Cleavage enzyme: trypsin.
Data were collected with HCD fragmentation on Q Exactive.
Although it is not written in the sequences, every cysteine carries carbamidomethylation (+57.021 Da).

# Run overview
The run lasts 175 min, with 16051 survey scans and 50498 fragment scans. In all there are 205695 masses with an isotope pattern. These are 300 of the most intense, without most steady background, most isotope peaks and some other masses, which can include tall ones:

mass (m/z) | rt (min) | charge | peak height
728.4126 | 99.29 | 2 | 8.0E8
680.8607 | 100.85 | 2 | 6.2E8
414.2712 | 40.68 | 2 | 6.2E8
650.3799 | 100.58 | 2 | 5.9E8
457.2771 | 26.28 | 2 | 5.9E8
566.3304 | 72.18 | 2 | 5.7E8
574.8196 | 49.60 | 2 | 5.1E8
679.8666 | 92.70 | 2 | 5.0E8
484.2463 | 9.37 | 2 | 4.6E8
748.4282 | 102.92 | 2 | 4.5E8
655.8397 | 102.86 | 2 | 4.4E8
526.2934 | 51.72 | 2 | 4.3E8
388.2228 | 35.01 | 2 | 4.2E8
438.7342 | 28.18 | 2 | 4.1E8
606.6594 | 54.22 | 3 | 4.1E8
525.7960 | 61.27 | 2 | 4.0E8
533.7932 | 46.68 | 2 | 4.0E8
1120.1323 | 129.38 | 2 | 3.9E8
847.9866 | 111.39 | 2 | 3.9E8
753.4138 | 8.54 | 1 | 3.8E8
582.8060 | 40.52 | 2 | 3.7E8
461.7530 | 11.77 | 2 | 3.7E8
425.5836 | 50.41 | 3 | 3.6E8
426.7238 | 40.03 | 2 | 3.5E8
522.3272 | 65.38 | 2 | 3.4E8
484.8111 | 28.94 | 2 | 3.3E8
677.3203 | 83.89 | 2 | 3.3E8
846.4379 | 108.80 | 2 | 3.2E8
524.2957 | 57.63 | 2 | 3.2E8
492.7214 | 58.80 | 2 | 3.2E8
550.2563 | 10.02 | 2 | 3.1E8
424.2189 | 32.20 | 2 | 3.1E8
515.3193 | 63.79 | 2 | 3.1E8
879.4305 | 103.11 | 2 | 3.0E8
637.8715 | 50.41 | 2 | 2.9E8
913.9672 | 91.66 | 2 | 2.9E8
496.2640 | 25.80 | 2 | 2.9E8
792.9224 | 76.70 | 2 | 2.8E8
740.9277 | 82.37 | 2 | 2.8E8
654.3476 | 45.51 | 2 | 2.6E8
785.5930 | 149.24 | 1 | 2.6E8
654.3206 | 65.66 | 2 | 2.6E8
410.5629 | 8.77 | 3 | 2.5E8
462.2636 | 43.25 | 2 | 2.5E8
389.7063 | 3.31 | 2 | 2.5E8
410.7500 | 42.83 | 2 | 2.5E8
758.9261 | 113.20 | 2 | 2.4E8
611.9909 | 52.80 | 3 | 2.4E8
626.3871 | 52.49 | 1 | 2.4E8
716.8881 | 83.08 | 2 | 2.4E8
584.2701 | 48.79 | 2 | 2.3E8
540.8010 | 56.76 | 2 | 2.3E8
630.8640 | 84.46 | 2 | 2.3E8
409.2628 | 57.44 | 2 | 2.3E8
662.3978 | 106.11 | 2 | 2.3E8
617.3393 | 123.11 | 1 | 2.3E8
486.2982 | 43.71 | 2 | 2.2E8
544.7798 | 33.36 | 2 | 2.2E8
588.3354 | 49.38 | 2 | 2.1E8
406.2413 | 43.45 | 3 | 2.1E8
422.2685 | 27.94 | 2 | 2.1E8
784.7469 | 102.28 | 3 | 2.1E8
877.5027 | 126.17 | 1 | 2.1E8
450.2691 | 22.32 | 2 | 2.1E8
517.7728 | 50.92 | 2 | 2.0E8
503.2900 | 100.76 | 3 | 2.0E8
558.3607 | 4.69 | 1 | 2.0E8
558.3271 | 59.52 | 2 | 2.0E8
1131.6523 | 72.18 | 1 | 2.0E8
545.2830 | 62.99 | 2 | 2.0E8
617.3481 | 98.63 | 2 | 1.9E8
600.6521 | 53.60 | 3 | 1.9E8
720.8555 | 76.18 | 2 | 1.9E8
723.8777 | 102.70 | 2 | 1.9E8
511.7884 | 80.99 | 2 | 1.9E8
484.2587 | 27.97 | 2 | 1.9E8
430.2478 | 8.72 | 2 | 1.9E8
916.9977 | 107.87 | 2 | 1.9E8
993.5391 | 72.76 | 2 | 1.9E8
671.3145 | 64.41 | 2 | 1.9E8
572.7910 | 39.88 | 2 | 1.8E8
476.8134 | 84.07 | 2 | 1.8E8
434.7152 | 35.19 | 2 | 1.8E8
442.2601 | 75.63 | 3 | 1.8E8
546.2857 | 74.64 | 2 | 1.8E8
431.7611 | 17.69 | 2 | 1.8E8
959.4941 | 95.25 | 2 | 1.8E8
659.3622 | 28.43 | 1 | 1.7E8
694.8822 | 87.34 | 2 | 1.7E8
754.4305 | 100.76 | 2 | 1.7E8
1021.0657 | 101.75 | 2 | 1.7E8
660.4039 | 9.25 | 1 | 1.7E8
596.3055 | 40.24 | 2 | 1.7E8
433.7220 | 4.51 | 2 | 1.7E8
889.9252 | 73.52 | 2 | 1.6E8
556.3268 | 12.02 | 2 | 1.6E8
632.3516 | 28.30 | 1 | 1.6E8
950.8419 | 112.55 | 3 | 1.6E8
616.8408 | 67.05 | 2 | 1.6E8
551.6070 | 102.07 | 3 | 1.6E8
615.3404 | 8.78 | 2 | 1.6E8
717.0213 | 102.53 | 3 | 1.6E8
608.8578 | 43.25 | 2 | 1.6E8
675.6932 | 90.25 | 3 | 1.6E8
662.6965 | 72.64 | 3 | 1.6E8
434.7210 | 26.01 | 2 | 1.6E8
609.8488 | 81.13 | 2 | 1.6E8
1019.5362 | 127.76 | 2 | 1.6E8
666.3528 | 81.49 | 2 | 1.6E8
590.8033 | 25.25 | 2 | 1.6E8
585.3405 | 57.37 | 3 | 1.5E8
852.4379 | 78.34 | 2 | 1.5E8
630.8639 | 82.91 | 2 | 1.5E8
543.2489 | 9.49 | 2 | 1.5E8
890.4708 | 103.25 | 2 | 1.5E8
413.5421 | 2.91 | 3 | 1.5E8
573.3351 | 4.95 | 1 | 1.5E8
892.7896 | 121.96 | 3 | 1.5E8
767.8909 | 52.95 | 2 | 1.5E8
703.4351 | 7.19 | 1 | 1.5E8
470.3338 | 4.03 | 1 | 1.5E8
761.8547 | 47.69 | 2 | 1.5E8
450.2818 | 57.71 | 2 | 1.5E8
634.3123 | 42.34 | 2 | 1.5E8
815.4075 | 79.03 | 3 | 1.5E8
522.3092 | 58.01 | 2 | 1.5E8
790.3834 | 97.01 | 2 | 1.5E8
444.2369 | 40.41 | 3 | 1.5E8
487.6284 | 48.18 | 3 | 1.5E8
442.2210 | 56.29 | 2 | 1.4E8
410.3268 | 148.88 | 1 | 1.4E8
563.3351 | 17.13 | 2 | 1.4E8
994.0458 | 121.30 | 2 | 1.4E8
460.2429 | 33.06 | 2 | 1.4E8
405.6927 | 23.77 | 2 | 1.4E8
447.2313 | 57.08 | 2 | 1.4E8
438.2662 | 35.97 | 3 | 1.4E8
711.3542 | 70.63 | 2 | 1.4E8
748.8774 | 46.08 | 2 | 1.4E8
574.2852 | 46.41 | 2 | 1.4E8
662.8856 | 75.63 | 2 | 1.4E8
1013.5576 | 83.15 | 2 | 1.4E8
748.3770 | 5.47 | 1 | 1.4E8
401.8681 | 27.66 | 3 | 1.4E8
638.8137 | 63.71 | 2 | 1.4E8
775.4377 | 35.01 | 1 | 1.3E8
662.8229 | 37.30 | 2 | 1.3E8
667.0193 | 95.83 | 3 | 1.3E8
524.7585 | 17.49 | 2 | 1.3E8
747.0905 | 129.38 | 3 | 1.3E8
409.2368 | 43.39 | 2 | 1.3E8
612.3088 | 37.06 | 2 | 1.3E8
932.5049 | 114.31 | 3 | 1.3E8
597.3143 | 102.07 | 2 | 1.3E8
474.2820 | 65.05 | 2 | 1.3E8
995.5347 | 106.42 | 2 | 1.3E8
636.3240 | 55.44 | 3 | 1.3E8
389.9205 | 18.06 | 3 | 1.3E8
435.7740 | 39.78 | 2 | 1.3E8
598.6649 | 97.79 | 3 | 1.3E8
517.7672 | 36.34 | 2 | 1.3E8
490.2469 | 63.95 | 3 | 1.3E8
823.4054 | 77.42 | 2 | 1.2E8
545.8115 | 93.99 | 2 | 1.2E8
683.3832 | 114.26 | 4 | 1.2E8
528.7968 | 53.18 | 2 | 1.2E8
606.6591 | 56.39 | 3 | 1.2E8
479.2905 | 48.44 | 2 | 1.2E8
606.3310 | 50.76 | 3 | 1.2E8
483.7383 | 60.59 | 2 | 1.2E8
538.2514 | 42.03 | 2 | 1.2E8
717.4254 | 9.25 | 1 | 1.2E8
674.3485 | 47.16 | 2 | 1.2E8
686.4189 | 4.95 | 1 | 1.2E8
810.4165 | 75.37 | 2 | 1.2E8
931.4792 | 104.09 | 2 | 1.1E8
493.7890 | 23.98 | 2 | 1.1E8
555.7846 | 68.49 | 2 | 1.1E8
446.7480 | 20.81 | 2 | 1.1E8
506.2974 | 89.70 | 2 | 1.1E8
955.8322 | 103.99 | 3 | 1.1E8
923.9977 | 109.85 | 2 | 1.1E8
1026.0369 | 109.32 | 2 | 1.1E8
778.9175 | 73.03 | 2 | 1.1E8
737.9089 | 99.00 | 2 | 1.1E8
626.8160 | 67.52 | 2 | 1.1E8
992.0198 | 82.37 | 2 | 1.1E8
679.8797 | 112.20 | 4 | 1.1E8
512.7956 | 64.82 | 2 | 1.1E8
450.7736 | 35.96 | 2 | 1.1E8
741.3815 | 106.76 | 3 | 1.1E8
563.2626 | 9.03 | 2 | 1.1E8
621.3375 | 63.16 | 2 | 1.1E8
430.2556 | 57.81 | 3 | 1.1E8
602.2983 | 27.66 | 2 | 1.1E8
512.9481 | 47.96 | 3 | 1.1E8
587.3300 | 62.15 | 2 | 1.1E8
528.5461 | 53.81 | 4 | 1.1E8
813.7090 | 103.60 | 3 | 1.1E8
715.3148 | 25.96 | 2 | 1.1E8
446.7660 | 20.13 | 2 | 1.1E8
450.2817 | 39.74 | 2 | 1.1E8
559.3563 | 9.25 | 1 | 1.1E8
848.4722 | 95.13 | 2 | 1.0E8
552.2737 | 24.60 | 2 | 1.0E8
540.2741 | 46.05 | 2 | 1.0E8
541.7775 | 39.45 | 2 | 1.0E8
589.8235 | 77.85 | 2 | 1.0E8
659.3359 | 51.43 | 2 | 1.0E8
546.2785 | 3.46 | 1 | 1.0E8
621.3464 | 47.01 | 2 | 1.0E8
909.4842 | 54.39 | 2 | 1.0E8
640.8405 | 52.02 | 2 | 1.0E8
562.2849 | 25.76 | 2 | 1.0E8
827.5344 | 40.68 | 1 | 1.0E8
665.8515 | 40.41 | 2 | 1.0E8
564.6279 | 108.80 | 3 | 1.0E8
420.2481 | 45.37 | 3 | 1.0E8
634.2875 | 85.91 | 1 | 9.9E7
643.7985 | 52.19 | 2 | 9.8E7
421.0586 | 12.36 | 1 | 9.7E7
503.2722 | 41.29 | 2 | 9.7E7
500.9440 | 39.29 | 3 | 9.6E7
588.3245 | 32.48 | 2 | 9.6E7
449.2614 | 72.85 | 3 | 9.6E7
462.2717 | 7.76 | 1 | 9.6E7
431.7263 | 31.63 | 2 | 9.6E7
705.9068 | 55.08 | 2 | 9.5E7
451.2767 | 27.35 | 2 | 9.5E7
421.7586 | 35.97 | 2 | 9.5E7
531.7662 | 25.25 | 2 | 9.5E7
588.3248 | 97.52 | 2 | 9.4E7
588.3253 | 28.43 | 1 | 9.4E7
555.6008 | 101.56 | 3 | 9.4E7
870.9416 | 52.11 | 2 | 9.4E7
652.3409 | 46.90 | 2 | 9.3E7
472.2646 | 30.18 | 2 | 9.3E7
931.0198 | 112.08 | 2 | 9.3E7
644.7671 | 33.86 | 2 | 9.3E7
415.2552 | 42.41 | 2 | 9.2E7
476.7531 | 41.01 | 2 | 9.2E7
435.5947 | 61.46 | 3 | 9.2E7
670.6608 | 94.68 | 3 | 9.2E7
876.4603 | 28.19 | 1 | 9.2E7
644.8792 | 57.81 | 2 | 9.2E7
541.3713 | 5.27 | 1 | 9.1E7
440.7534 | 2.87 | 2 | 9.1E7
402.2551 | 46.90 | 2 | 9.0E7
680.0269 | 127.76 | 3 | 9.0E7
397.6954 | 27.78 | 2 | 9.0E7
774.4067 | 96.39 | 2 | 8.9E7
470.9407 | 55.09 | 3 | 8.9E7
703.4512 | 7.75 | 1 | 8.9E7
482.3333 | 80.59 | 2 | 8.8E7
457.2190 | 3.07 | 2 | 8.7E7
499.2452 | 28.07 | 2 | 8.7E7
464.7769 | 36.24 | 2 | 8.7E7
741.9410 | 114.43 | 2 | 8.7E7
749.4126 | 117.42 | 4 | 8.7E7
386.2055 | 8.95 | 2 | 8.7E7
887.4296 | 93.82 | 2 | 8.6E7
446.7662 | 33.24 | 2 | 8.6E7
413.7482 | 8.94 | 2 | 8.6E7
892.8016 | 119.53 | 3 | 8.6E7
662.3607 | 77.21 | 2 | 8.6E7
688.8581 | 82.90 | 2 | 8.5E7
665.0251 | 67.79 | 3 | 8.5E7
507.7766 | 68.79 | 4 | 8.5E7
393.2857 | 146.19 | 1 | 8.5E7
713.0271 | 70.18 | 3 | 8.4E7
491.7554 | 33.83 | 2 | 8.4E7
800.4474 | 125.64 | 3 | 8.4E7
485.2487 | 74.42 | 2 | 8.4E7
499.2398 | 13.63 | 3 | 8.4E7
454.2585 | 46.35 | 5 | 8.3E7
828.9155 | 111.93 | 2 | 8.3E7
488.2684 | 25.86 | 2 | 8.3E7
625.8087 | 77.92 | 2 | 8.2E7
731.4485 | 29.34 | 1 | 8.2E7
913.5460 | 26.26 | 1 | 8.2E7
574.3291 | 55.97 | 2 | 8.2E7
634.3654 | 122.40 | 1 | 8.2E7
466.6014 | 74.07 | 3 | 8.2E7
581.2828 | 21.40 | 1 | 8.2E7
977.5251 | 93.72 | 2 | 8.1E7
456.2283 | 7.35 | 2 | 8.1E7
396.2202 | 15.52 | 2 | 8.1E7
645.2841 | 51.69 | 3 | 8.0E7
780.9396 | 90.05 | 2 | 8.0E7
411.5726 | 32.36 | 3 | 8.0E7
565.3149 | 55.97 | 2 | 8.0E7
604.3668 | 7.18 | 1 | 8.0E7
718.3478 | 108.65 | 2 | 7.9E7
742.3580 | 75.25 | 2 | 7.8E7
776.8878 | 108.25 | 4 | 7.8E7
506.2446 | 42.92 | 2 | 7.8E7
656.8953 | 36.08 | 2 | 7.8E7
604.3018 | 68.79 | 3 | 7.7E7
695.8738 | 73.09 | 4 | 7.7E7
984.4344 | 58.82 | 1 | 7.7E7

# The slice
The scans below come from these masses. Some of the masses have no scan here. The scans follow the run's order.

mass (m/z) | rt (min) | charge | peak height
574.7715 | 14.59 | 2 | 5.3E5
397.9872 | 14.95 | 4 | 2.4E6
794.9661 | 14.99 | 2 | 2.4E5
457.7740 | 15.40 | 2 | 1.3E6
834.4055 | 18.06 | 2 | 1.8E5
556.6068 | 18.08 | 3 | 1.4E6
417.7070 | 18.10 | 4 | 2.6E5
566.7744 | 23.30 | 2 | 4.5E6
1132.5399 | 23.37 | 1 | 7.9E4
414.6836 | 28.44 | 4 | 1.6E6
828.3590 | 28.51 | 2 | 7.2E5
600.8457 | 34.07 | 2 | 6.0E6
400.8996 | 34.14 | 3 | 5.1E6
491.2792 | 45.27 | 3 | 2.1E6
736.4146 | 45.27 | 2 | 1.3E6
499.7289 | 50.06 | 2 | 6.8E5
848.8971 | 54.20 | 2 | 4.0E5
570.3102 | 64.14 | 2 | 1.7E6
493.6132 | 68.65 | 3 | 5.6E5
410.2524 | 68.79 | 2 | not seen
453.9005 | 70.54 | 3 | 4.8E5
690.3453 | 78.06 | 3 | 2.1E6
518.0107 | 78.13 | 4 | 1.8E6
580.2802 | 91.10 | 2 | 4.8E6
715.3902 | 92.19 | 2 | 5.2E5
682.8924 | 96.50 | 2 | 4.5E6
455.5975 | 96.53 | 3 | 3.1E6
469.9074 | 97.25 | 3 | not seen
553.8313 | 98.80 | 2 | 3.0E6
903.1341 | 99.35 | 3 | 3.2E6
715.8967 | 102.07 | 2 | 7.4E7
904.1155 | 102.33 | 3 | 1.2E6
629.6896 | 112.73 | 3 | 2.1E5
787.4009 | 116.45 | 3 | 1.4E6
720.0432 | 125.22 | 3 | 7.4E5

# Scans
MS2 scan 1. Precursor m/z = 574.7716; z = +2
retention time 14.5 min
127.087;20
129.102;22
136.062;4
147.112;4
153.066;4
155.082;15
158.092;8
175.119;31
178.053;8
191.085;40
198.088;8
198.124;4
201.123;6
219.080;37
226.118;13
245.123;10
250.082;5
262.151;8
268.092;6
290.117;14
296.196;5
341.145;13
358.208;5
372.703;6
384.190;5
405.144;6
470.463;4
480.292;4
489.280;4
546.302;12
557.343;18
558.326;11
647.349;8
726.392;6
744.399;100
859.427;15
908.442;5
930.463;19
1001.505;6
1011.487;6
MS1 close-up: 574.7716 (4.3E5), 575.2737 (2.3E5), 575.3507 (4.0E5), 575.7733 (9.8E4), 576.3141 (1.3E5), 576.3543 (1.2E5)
Peaks accounted for: 175.12 y1; 262.15 y2; 489.28 y4; 546.30 y5; 647.35 y6; 744.40 y7; 372.70 y7++; 859.43 y8; 930.46 y9; 1001.51 y10; 219.08 b2; 290.12 b3; 405.14 b4; 158.09 y1-NH3; 245.12 y2-NH3; 726.39 y7-H2O; 155.08 b2-CH4SO; 226.12 b3-CH4SO; 341.15 b4-CH4SO; 191.09 a2; 384.19 int(PTGQ)
Best match: M[+15.9949]AADPTGQVSR [0.99]

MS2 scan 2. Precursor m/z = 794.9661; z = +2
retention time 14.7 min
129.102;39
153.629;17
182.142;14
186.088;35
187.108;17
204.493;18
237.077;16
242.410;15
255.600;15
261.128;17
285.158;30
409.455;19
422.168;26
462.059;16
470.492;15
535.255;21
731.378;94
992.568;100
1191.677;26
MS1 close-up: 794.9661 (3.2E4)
Peaks accounted for: 992.57 y9; 1191.68 y11; 186.09 b2; 285.16 b3; 129.10 y1-H2O
Best match: GQVLAKPGSITPHRK [0.90]

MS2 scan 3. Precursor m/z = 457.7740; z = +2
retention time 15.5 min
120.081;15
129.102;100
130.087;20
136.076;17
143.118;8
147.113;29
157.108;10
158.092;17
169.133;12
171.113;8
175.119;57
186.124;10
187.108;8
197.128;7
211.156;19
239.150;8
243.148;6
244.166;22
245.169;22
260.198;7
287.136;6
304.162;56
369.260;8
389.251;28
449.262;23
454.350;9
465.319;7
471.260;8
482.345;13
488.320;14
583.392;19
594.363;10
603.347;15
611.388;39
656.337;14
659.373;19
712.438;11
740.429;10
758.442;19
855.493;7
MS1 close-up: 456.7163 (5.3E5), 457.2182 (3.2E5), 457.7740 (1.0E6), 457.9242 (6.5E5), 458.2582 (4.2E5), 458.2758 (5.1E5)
Peaks accounted for: 175.12 y1; 304.16 y2; 659.37 y5; 758.44 y6; 369.26 b3; 482.35 b4; 611.39 b5; 740.43 b6; 157.11 y1-H2O; 158.09 y1-NH3; 287.14 y2-NH3; 239.15 b2-NH3; 465.32 b4-NH3; 594.36 b5-NH3; 454.35 a4; 583.39 a5; 712.44 a6; 449.26 prec-NH3++
Best match: RVLLEER [0.99]

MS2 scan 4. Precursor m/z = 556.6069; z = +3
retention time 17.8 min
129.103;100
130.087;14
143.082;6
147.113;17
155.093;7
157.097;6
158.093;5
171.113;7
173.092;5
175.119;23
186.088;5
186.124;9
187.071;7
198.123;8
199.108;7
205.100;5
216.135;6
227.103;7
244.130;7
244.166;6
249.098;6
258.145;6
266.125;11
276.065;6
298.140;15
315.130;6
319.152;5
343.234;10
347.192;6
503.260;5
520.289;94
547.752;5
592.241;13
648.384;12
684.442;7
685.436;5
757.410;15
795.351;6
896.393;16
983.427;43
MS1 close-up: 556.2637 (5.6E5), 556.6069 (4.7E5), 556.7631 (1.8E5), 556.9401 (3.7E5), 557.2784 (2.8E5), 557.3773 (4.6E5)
Peaks accounted for: 147.11 y1; 347.19 y3; 757.41 y7; 266.13 b2; 129.10 y1-H2O; 130.09 y1-NH3; 258.15 y2-H2O; 249.10 b2-NH3; 319.15 b3-H2O
Best match: HQAMEEGKPEAIAEK [0.90]

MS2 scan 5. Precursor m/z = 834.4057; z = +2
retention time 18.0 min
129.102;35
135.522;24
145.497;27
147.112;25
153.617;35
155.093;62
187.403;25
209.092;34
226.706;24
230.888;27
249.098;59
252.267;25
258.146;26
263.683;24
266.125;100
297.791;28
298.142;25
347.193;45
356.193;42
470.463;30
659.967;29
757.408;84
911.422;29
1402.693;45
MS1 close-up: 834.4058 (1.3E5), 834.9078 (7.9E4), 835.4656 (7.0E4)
Same neutral mass as scan 4, at another charge and at about the same time. Recurring here: scan 4's b2, y1, y3 and y7.
Peaks accounted for: 147.11 y1; 347.19 y3; 757.41 y7; 1402.69 y13; 266.13 b2; 129.10 y1-H2O; 258.15 y2-H2O; 249.10 b2-NH3; 298.14 int(PEA)
Best match: HQAMEEGKPEAIAEK [0.90]

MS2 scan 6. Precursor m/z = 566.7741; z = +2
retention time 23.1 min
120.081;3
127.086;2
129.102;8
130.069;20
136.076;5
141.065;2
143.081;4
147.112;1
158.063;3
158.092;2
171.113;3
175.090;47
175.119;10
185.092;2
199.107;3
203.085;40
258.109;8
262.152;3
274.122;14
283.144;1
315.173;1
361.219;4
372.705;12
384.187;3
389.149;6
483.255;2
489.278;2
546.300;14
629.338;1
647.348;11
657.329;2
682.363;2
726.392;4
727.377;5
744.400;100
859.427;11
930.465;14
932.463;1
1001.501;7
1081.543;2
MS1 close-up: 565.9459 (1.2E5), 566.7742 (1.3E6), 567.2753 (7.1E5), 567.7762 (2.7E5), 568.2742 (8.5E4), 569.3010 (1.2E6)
Relative to scan 1, this peptide measures about 16.00 Da lighter. Shared peaks include that scan's y4, y5, y6, y7, y7++, y8, y9 and y10. Shifted by that mass: that scan's b2 to 203.09, b3 to 274.12, b4 to 389.15.
Peaks accounted for: 175.12 y1; 262.15 y2; 361.22 y3; 489.28 y4; 546.30 y5; 647.35 y6; 744.40 y7; 372.71 y7++; 859.43 y8; 930.47 y9; 1001.50 y10; 203.09 b2; 274.12 b3; 389.15 b4; 158.09 y1-NH3; 629.34 y6-H2O; 315.17 y6-H2O++; 726.39 y7-H2O; 727.38 y7-NH3; 175.09 a2; 143.08 int(AA); 171.11 int(PT-CO); 199.11 int(PT); 258.11 int(AAD); 384.19 int(PTGQ); 483.26 int(PTGQV)
Best match: MAADPTGQVSR [0.99]

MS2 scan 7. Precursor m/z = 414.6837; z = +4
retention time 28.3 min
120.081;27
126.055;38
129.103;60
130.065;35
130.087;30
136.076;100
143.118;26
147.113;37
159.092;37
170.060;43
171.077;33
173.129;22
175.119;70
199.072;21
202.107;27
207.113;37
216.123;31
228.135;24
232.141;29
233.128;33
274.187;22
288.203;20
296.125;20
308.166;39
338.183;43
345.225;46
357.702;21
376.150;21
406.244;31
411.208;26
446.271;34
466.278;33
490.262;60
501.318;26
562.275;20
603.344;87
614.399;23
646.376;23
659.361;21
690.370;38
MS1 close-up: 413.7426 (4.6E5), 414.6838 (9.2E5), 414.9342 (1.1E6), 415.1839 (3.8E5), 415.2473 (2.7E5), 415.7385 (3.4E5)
Peaks accounted for: 147.11 y1; 466.28 y3; 690.37 y5; 411.21 y6++; 129.10 y1-H2O; 130.09 y1-NH3; 199.07 b2-H2O; 296.13 b3-H2O; 376.15 int(PYD); 136.08 imm(Y)
Best match: ESPYDGGEMSHYRK [0.90]

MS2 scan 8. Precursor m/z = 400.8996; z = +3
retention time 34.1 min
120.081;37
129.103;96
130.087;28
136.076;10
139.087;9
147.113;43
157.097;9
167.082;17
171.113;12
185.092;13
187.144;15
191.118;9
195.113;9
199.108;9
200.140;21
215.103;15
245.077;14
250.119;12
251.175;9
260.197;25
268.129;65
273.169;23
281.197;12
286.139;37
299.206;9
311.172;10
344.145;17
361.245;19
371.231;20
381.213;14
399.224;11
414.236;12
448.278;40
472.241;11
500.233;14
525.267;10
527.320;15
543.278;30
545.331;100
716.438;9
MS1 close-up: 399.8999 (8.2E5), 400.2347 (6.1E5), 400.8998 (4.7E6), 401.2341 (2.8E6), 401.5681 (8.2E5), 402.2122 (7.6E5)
Peaks accounted for: 147.11 y1; 260.20 y2; 361.25 y3; 448.28 y4; 545.33 y5; 273.17 y5++; 200.14 b2; 299.21 b3; 414.24 b4; 543.28 b5; 129.10 y1-H2O; 130.09 y1-NH3; 527.32 y5-H2O; 281.20 b3-H2O; 199.11 b4-NH3++; 525.27 b5-H2O; 157.10 int(PS-CO); 167.08 int(PS-H2O); 185.09 int(PS); 215.10 int(VD); 245.08 int(DE); 268.13 int(PST-H2O); 286.14 int(PST); 344.15 int(VDE); 399.22 int(LPST); 472.24 int(KVDE)
Best match: AKVDELPSTIK [0.99]

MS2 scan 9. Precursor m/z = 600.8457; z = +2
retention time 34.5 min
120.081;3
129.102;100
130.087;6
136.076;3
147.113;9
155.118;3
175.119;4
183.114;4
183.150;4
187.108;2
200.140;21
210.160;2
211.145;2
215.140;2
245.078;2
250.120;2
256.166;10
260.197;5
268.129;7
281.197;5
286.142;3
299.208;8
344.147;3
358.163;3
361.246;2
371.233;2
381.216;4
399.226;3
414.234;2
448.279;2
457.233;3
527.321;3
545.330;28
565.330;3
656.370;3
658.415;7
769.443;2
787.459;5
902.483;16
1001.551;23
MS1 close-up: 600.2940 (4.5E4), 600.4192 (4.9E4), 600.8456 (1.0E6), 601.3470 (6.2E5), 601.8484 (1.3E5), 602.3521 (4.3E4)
The same neutral mass as scan 8, in a different charge state and at about the same time. The peaks in common include scan 8's b2, b3, b4, y1, y2, y3, y4 and y5.
Peaks accounted for: 147.11 y1; 260.20 y2; 361.25 y3; 448.28 y4; 545.33 y5; 658.42 y6; 787.46 y7; 902.48 y8; 1001.55 y9; 565.33 y10++; 200.14 b2; 299.21 b3; 414.23 b4; 129.10 y1-H2O; 130.09 y1-NH3; 527.32 y5-H2O; 769.44 y7-H2O; 183.11 b2-NH3; 281.20 b3-H2O; 183.15 int(LP-CO); 211.15 int(LP); 215.14 int(TI); 245.08 int(DE); 268.13 int(PST-H2O); 286.14 int(PST); 344.15 int(VDE); 358.16 int(DEL); 399.23 int(LPST); 457.23 int(VDEL)
Best match: AKVDELPSTIK [0.99]

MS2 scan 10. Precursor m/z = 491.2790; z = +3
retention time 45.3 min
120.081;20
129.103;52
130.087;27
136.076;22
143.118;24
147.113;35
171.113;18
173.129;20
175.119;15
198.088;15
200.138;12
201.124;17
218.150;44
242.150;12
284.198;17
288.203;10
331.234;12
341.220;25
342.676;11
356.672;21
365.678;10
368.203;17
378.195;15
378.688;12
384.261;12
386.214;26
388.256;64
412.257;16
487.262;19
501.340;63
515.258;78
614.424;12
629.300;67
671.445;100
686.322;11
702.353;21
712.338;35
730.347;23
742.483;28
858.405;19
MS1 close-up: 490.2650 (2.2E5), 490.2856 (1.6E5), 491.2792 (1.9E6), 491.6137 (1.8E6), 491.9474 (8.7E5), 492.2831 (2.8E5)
Peaks accounted for: 147.11 y1; 218.15 y2; 331.23 y3; 388.26 y4; 501.34 y5; 614.42 y6; 671.45 y7; 742.48 y8; 386.21 b4; 515.26 b5; 629.30 b6; 730.35 b7; 365.68 b7++; 858.41 b9; 129.10 y1-H2O; 130.09 y1-NH3; 200.14 y2-H2O; 201.12 y2-NH3; 368.20 b4-H2O; 712.34 b7-H2O; 356.67 b7-H2O++; 487.26 a5; 702.35 a7; 143.12 int(GI-CO); 171.11 int(GI); 242.15 int(AGI); 284.20 int(GII); 341.22 int(GIIG)
Best match: RAGTENTAGIIGLAK [0.99]

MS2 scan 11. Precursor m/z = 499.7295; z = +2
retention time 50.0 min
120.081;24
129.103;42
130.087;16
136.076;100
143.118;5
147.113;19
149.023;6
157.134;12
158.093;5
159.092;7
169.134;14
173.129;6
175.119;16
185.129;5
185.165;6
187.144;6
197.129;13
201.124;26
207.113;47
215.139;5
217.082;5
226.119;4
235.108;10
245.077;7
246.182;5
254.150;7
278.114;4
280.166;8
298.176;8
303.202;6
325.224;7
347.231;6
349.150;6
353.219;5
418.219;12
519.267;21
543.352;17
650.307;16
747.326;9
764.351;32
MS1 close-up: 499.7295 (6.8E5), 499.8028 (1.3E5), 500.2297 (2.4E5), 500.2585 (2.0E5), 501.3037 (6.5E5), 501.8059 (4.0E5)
Peaks accounted for: 175.12 y1; 418.22 y3; 519.27 y4; 650.31 y5; 764.35 y6; 235.11 b2; 349.15 b3; 158.09 y1-NH3; 747.33 y6-NH3; 207.11 a2; 278.11 int(YN); 136.08 imm(Y); 159.09 imm(W)
Best match: AYNMTGWR [0.99]

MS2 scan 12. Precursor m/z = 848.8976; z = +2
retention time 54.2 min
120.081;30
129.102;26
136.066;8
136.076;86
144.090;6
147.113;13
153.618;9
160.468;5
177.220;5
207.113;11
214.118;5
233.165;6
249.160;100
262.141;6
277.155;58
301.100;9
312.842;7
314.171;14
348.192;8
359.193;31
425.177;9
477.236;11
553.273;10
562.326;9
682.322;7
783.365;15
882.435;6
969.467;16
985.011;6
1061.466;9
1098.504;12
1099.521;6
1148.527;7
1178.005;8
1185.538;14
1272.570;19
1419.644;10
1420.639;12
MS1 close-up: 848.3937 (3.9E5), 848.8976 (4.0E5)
Peaks accounted for: 147.11 y1; 262.14 y2; 359.19 y3; 553.27 y5; 682.32 y6; 783.37 y7; 882.44 y8; 969.47 y9; 1098.50 y10; 1185.54 y11; 1272.57 y12; 1419.64 y13; 277.16 b2; 129.10 y1-H2O; 249.16 a2; 348.19 int(LFS); 425.18 int(TEGH); 120.08 imm(F); 136.08 imm(Y); 1420.64 y13 13C
Best match: YLFSSESVTEGHPDK via the M+1 peak [0.99]

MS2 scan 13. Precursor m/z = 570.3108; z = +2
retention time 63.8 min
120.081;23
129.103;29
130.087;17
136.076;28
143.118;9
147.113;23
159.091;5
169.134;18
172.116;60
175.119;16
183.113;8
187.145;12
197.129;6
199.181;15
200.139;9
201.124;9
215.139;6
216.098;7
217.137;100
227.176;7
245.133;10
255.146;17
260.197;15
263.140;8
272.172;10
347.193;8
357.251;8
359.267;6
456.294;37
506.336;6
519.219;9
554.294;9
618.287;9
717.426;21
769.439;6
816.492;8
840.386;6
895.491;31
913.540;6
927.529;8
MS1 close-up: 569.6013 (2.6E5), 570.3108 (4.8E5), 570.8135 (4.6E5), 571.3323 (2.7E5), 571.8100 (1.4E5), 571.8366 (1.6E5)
Peaks accounted for: 147.11 y1; 260.20 y2; 359.27 y3; 506.34 y4; 895.49 y8; 245.13 b2; 129.10 y1-H2O; 130.09 y1-NH3; 217.14 a2; 120.08 imm(F)
Best match: IMSNTSFVLK [0.90]

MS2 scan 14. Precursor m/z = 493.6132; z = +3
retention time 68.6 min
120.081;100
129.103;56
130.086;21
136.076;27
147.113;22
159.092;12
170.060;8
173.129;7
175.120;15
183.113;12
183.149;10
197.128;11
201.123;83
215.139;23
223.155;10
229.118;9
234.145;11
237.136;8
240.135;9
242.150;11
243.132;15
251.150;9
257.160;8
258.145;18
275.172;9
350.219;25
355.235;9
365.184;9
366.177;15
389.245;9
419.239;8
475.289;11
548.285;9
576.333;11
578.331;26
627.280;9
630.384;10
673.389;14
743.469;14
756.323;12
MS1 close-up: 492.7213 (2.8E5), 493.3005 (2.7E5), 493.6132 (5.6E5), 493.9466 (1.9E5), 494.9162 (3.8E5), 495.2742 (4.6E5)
Peaks accounted for: 147.11 y1; 275.17 y2; 475.29 y4; 576.33 y5; 673.39 y6; 350.22 b3; 578.33 b5; 129.10 y1-H2O; 130.09 y1-NH3; 257.16 y2-H2O; 258.15 y2-NH3; 366.18 int(HID)
Best match: IVHIDIDPTSIQK [0.99]

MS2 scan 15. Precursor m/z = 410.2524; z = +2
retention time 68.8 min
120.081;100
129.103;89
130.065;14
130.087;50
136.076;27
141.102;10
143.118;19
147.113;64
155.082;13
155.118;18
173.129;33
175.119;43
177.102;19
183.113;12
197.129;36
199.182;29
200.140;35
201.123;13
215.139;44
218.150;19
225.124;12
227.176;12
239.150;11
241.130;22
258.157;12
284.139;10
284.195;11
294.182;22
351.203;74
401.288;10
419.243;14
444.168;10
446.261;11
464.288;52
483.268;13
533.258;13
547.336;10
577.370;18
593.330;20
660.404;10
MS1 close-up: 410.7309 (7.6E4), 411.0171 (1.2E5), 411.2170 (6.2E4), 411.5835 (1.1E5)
Peaks accounted for: 147.11 y1; 294.18 y2; 351.20 y3; 464.29 y4; 577.37 y5; 129.10 y1-H2O; 130.09 y1-NH3; 225.12 b2-H2O; 215.14 a2; 199.18 int(II-CO); 227.18 int(II); 284.20 int(IIG); 120.08 imm(F)
Best match: EIIIGFK [0.90]

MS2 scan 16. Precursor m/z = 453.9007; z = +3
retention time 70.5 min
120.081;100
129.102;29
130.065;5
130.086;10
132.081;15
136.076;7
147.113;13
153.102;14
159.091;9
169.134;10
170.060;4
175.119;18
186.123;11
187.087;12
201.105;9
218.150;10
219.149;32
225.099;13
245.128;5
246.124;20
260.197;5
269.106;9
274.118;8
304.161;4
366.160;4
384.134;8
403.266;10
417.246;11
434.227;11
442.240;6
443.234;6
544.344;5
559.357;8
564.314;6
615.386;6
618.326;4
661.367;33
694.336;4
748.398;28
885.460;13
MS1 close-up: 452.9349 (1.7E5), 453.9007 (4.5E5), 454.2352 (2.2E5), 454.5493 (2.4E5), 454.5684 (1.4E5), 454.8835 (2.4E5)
Peaks accounted for: 175.12 y1; 304.16 y2; 417.25 y3; 564.31 y4; 661.37 y5; 748.40 y6; 885.46 y7; 443.23 y7++; 434.23 y7-H2O++; 219.15 a2; 225.10 int(HS); 245.13 int(FP); 269.11 int(MH); 366.16 int(PMH); 120.08 imm(F)
Best match: VFPMHSPFIER [0.99]

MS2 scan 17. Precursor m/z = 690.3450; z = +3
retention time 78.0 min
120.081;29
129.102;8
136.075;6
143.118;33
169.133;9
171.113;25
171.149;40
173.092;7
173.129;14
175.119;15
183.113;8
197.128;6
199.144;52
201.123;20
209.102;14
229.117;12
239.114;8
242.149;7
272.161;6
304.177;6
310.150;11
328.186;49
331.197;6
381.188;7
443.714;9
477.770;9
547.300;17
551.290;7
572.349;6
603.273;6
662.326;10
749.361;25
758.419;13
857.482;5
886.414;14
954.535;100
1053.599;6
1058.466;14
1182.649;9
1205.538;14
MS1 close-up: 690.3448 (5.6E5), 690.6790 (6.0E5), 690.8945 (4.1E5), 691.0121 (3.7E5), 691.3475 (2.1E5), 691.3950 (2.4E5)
Peaks accounted for: 175.12 y1; 547.30 y5; 662.33 y6; 749.36 y7; 886.41 y8; 443.71 y8++; 1058.47 y10; 1205.54 y11; 603.27 y11++; 171.11 b2; 242.15 b3; 551.29 b6; 143.12 a2; 272.16 int(VAT); 310.15 int(ATH); 381.19 int(ATHA); 120.08 imm(F)
Best match: AVATHALSIFGDHSDVMAAR [0.99]

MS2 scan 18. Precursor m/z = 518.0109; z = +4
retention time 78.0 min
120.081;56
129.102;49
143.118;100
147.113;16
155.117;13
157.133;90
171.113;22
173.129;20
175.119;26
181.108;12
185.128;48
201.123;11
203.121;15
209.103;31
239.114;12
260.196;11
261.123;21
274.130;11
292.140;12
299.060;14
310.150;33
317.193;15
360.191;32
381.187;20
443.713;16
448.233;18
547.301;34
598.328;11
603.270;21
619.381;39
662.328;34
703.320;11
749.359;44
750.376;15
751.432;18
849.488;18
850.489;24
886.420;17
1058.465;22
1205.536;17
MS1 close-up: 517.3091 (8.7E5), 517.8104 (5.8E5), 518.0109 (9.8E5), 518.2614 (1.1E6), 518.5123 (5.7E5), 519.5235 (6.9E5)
Same neutral mass as scan 17, in a different charge state and at about the same time. Recurring here: that scan's y5, y6, y7, y8, y8++, y10, y11 and y11++.
Peaks accounted for: 175.12 y1; 317.19 y3; 448.23 y4; 547.30 y5; 662.33 y6; 749.36 y7; 886.42 y8; 443.71 y8++; 1058.47 y10; 1205.54 y11; 603.27 y11++; 171.11 b2; 143.12 a2; 157.13 int(AL-CO); 173.13 int(LS-CO); 181.11 int(HA-CO); 185.13 int(AL); 201.12 int(LS); 209.10 int(HA); 239.11 int(TH); 292.14 int(ATH-H2O); 310.15 int(ATH); 381.19 int(ATHA); 120.08 imm(F)
Best match: AVATHALSIFGDHSDVMAAR [0.99]

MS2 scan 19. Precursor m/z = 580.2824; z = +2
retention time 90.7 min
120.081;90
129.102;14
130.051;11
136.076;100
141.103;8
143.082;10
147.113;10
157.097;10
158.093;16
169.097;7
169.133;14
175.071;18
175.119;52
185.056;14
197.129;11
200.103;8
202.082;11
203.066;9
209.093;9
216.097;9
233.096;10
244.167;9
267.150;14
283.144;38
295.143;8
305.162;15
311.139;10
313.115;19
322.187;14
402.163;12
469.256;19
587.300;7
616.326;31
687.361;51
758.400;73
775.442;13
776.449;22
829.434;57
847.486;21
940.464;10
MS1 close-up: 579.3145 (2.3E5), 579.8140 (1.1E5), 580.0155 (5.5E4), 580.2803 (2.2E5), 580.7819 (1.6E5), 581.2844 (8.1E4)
Peaks accounted for: 175.12 y1; 322.19 y2; 469.26 y3; 616.33 y4; 687.36 y5; 758.40 y6; 829.43 y7; 203.07 b2; 402.16 b4; 158.09 y1-NH3; 305.16 y2-NH3; 940.46 y8-NH3; 185.06 b2-H2O; 313.12 b3-H2O; 175.07 a2; 143.08 int(AA); 200.10 int(QA); 216.10 int(SQ); 267.15 int(FF-CO); 295.14 int(FF); 120.08 imm(F)
Best match: DSQAAAFFFR [0.99]

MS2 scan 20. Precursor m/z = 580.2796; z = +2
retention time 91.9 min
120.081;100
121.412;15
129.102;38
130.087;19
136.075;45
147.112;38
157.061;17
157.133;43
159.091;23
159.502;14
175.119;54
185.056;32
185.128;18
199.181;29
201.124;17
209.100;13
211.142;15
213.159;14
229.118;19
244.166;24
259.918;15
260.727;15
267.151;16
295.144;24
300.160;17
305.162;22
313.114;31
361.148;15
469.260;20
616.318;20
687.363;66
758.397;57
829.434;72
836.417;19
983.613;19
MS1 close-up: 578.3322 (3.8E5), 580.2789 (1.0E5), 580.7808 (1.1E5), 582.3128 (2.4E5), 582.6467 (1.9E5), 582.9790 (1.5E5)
Same precursor as scan 19. Shared peaks include scan 19's y1, y3, y4, y5, y6 and y7.
Peaks accounted for: 175.12 y1; 469.26 y3; 616.32 y4; 687.36 y5; 758.40 y6; 829.43 y7; 305.16 y2-NH3; 185.06 b2-H2O; 313.11 b3-H2O; 267.15 int(FF-CO); 295.14 int(FF); 120.08 imm(F)
Best match: DSQAAAFFFR [0.99]

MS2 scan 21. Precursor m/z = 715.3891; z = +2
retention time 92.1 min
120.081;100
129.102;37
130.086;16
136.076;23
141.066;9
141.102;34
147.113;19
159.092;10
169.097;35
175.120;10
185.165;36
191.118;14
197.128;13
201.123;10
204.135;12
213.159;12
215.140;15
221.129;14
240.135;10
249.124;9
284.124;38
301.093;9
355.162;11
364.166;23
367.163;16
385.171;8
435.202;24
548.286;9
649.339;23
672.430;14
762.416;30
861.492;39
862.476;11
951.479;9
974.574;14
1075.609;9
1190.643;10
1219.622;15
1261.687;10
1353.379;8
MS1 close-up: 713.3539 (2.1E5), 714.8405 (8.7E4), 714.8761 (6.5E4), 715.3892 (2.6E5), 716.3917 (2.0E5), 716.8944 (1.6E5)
Peaks accounted for: 147.11 y1; 204.14 y2; 364.17 y3; 435.20 y4; 548.29 y5; 649.34 y6; 762.42 y7; 861.49 y8; 974.57 y9; 1075.61 y10; 1190.64 y11; 1261.69 y12; 169.10 b2; 240.14 b3; 355.16 b4; 129.10 y1-H2O; 130.09 y1-NH3; 141.10 a2; 185.17 int(IV-CO); 197.13 int(TI-H2O); 213.16 int(IV); 215.14 int(TI); 284.12 int(PAD); 385.17 int(PADT)
Best match: APADTIVLTLACGK [0.99]

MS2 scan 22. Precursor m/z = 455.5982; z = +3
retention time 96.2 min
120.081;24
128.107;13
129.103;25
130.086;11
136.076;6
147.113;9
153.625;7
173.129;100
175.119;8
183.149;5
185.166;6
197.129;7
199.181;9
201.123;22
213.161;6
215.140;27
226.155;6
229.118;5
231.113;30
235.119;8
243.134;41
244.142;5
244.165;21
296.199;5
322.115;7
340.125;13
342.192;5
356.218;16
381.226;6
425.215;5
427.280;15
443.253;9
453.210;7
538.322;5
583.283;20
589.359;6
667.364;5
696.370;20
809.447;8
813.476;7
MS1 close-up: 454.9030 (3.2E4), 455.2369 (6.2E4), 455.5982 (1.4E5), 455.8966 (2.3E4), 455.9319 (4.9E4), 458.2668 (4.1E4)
Peaks accounted for: 147.11 y1; 244.17 y2; 381.23 y3; 583.28 y5; 696.37 y6; 809.45 y7; 201.12 b2; 443.25 b4; 129.10 y1-H2O; 130.09 y1-NH3; 226.16 y2-H2O; 296.20 b3-H2O; 538.32 b5-H2O; 173.13 a2; 185.17 int(VL-CO); 213.16 int(VL); 215.14 int(LE-CO); 235.12 int(HP); 243.13 int(LE); 322.12 int(SDH-H2O); 340.13 int(SDH); 356.22 int(LEL); 453.21 int(LSDH)
Best match: TVLELLLSDHPK [0.99]

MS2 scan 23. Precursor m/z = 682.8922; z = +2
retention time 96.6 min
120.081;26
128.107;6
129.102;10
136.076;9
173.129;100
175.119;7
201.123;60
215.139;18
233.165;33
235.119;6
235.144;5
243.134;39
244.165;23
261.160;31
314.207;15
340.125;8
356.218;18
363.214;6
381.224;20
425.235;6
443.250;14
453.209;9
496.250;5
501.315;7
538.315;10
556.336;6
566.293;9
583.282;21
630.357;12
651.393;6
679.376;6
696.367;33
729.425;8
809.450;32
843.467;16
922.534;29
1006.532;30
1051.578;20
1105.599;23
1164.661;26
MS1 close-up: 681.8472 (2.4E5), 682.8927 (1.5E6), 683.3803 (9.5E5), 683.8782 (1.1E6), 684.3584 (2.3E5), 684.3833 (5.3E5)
The same neutral mass as scan 22, at another charge and at about the same time. Recurring here: scan 22's b2, b4, y2, y3, y5, y6 and y7.
Peaks accounted for: 244.17 y2; 381.22 y3; 496.25 y4; 583.28 y5; 696.37 y6; 809.45 y7; 922.53 y8; 1051.58 y9; 1164.66 y10; 201.12 b2; 314.21 b3; 443.25 b4; 556.34 b5; 129.10 y1-H2O; 363.21 y3-H2O; 425.24 b4-H2O; 173.13 a2; 215.14 int(LE-CO); 235.12 int(HP); 243.13 int(LE); 340.13 int(SDH); 356.22 int(LEL); 453.21 int(LSDH)
Best match: TVLELLLSDHPK [0.99]

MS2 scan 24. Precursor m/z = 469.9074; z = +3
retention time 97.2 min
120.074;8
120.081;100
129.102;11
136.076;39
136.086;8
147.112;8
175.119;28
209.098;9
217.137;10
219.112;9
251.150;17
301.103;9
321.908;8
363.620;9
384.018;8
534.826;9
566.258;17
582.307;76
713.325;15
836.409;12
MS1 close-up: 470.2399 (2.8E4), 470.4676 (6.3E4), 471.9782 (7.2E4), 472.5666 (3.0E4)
Peaks accounted for: 175.12 y1; 582.31 y4; 251.15 b2; 219.11 b4++; 566.26 b5; 713.33 b6; 120.08 imm(F); 136.08 imm(Y)
Best match: HLGEEFIYMLR [0.90]

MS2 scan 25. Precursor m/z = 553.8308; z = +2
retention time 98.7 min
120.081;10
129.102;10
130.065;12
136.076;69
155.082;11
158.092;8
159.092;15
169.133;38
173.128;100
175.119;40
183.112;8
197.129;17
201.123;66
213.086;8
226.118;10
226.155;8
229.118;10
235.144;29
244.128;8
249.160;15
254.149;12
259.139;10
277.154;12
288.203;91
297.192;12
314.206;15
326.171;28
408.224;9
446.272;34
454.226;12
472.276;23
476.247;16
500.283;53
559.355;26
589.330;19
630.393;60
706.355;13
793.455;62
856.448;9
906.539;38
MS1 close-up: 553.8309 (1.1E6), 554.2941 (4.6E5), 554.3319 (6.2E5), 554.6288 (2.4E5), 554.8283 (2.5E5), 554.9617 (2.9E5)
Peaks accounted for: 175.12 y1; 446.27 y4; 559.36 y5; 630.39 y6; 793.46 y7; 906.54 y8; 201.12 b2; 314.21 b3; 158.09 y1-NH3; 259.14 y2-NH3; 183.11 b2-H2O; 173.13 a2; 249.16 int(LY-CO); 277.15 int(LY); 136.08 imm(Y)
Best match: SLLYALGLTR [0.98]

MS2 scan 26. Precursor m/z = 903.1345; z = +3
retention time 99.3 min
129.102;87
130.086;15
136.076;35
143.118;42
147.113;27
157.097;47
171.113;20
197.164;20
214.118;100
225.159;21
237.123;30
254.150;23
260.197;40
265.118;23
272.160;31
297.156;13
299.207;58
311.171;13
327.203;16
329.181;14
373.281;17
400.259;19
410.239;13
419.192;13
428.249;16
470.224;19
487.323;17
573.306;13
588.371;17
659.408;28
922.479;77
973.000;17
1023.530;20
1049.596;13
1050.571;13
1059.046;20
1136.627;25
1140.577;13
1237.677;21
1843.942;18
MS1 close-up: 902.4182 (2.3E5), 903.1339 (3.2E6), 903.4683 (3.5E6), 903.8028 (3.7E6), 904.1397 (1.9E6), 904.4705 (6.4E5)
Peaks accounted for: no ion series assigned
Best match: not identified

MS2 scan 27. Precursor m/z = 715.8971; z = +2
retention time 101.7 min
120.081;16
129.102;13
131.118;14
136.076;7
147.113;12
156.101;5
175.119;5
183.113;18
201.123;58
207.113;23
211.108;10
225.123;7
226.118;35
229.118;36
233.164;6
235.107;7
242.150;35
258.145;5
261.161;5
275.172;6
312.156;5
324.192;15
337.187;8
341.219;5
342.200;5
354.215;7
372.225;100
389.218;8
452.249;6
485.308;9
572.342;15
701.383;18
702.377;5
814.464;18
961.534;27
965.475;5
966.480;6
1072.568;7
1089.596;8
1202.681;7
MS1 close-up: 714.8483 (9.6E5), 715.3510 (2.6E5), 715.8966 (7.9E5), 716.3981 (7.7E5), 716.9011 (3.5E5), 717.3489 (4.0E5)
Peaks accounted for: no ion series assigned
Best match: unassigned

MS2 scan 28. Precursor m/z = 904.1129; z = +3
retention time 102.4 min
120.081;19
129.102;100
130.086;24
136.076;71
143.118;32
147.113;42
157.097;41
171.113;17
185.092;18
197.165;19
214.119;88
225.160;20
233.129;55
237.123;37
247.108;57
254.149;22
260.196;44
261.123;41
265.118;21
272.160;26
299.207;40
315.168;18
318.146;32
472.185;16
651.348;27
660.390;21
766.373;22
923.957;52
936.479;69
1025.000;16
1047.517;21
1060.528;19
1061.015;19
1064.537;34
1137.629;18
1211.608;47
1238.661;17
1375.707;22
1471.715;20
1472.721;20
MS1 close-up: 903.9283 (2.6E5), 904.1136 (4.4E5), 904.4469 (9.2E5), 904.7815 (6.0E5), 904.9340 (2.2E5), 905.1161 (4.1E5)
Peaks accounted for: 147.11 y1; 260.20 y2; 660.39 y6; 923.96 y18++; 1025.00 y20++; 1060.53 y21++; 157.10 b2; 214.12 b3; 130.09 y1-NH3; 129.10 a2; 254.15 int(GLT-H2O); 272.16 int(GLT); 136.08 imm(Y)
Best match: GVGLTYATTPM[+15.9949]GADHTAGYAVATN[+0.9840]ILK [0.80]; or other [0.20]

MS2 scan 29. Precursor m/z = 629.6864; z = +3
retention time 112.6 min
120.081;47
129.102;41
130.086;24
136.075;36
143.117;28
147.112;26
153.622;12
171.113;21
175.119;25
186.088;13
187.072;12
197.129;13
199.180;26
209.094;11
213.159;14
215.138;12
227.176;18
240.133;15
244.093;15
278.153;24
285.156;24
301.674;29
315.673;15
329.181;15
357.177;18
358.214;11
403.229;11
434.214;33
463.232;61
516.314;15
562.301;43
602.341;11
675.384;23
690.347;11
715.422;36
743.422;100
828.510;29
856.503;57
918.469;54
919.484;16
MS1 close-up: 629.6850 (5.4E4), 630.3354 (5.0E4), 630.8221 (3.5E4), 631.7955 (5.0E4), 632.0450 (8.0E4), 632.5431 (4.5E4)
Peaks accounted for: 147.11 y1; 278.15 y2; 463.23 y4; 562.30 y5; 675.38 y6; 918.47 y9; 434.21 b3; 315.67 b5++; 743.42 b6; 856.50 b7; 129.10 y1-H2O; 130.09 y1-NH3; 715.42 a6; 828.51 a7; 143.12 int(LG-CO); 171.11 int(LG); 186.09 int(GQ); 187.07 int(DA); 197.13 int(PV); 199.18 int(LL-CO); 213.16 int(VL); 227.18 int(LL); 244.09 int(GDA); 285.16 int(VGQ); 357.18 int(LGDA); 136.08 imm(Y)
Best match: YRNPVLLLGDAIVGQMK [0.99]

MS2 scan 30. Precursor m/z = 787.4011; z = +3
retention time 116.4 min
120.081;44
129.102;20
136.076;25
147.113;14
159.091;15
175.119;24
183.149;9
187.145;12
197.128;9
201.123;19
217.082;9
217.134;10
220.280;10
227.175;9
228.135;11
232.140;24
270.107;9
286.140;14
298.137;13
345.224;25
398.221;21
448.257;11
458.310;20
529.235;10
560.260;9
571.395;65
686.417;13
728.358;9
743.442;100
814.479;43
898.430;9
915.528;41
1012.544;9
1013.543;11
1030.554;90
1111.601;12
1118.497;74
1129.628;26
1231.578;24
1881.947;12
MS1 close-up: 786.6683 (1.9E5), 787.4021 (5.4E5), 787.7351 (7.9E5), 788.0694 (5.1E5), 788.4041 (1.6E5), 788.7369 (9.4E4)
Peaks accounted for: 175.12 y1; 232.14 y2; 345.22 y3; 458.31 y4; 571.40 y5; 743.44 y7; 814.48 y8; 915.53 y9; 1030.55 y10; 1129.63 y11; 398.22 b3; 728.36 b6; 1118.50 b10; 1231.58 b11; 1012.54 y10-H2O; 1111.60 y11-H2O; 898.43 b8-H2O; 217.08 int(DT); 227.18 int(LL); 286.14 int(N[+0.9840]GL); 120.08 imm(F); 1013.54 y10-H2O 13C
Best match: FIHLGCTSSDIVDTAN[+0.9840]GLLLGR [0.75]; or FIHLGCTSSDIVDTAGN[+0.9840]LLLGR [0.15]
These differ by one swap of neighbours.

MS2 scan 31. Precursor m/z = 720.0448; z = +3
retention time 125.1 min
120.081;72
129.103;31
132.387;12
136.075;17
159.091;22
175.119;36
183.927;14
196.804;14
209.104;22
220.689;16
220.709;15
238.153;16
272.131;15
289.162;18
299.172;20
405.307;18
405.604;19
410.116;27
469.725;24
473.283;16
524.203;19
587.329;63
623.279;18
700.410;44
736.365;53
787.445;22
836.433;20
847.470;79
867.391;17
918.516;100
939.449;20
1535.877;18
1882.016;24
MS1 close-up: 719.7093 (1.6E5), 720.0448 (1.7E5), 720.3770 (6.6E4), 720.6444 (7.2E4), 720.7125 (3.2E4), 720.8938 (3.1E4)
Peaks accounted for: 175.12 y1; 289.16 y2; 473.28 y4; 587.33 y5; 700.41 y6; 847.47 y7; 918.52 y8; 524.20 b5; 623.28 b6; 736.37 b7; 867.39 b8; 469.73 b9++; 272.13 y2-NH3; 129.10 a2; 299.17 int(INA); 120.08 imm(F)
Best match: GVHDDVIMASTLAFINALNR via the M+1 peak [0.99]

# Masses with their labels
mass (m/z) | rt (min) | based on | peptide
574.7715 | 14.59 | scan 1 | M[+15.9949]AADPTGQVSR
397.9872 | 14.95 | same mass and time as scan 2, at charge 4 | GQVLAKPGSITPHRK
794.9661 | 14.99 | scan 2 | GQVLAKPGSITPHRK
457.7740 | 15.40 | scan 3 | RVLLEER
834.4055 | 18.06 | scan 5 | HQAMEEGKPEAIAEK
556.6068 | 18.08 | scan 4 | HQAMEEGKPEAIAEK
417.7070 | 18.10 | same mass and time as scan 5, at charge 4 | HQAMEEGKPEAIAEK
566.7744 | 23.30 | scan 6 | MAADPTGQVSR
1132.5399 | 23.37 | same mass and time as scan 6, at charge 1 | MAADPTGQVSR
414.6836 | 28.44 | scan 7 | ESPYDGGEMSHYRK
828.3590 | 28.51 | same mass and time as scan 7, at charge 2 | ESPYDGGEMSHYRK
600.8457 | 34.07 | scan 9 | AKVDELPSTIK
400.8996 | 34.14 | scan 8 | AKVDELPSTIK
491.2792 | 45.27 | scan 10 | RAGTENTAGIIGLAK
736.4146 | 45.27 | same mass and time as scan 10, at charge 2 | RAGTENTAGIIGLAK
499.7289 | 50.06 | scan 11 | AYNMTGWR
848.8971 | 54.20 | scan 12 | YLFSSESVTEGHPDK via the M+1 peak
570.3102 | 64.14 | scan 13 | IMSNTSFVLK
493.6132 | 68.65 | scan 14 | IVHIDIDPTSIQK
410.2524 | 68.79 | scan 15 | EIIIGFK
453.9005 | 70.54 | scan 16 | VFPMHSPFIER
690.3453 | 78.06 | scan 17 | AVATHALSIFGDHSDVMAAR
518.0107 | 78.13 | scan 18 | AVATHALSIFGDHSDVMAAR
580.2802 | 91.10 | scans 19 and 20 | DSQAAAFFFR
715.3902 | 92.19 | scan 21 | APADTIVLTLACGK
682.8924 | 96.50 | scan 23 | TVLELLLSDHPK
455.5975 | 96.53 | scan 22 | TVLELLLSDHPK
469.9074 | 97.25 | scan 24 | HLGEEFIYMLR
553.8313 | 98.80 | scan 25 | SLLYALGLTR
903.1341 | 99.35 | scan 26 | unlabelled
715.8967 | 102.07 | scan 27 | unlabelled
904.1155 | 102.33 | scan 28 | GVGLTYATTPM[+15.9949]GADHTAGYAVATN[+0.9840]ILK (uncertain)
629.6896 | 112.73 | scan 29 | YRNPVLLLGDAIVGQMK
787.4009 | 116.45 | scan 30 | FIHLGCTSSDIVDTAN[+0.9840]GLLLGR (uncertain)
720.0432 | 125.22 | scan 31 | GVHDDVIMASTLAFINALNR via the M+1 peak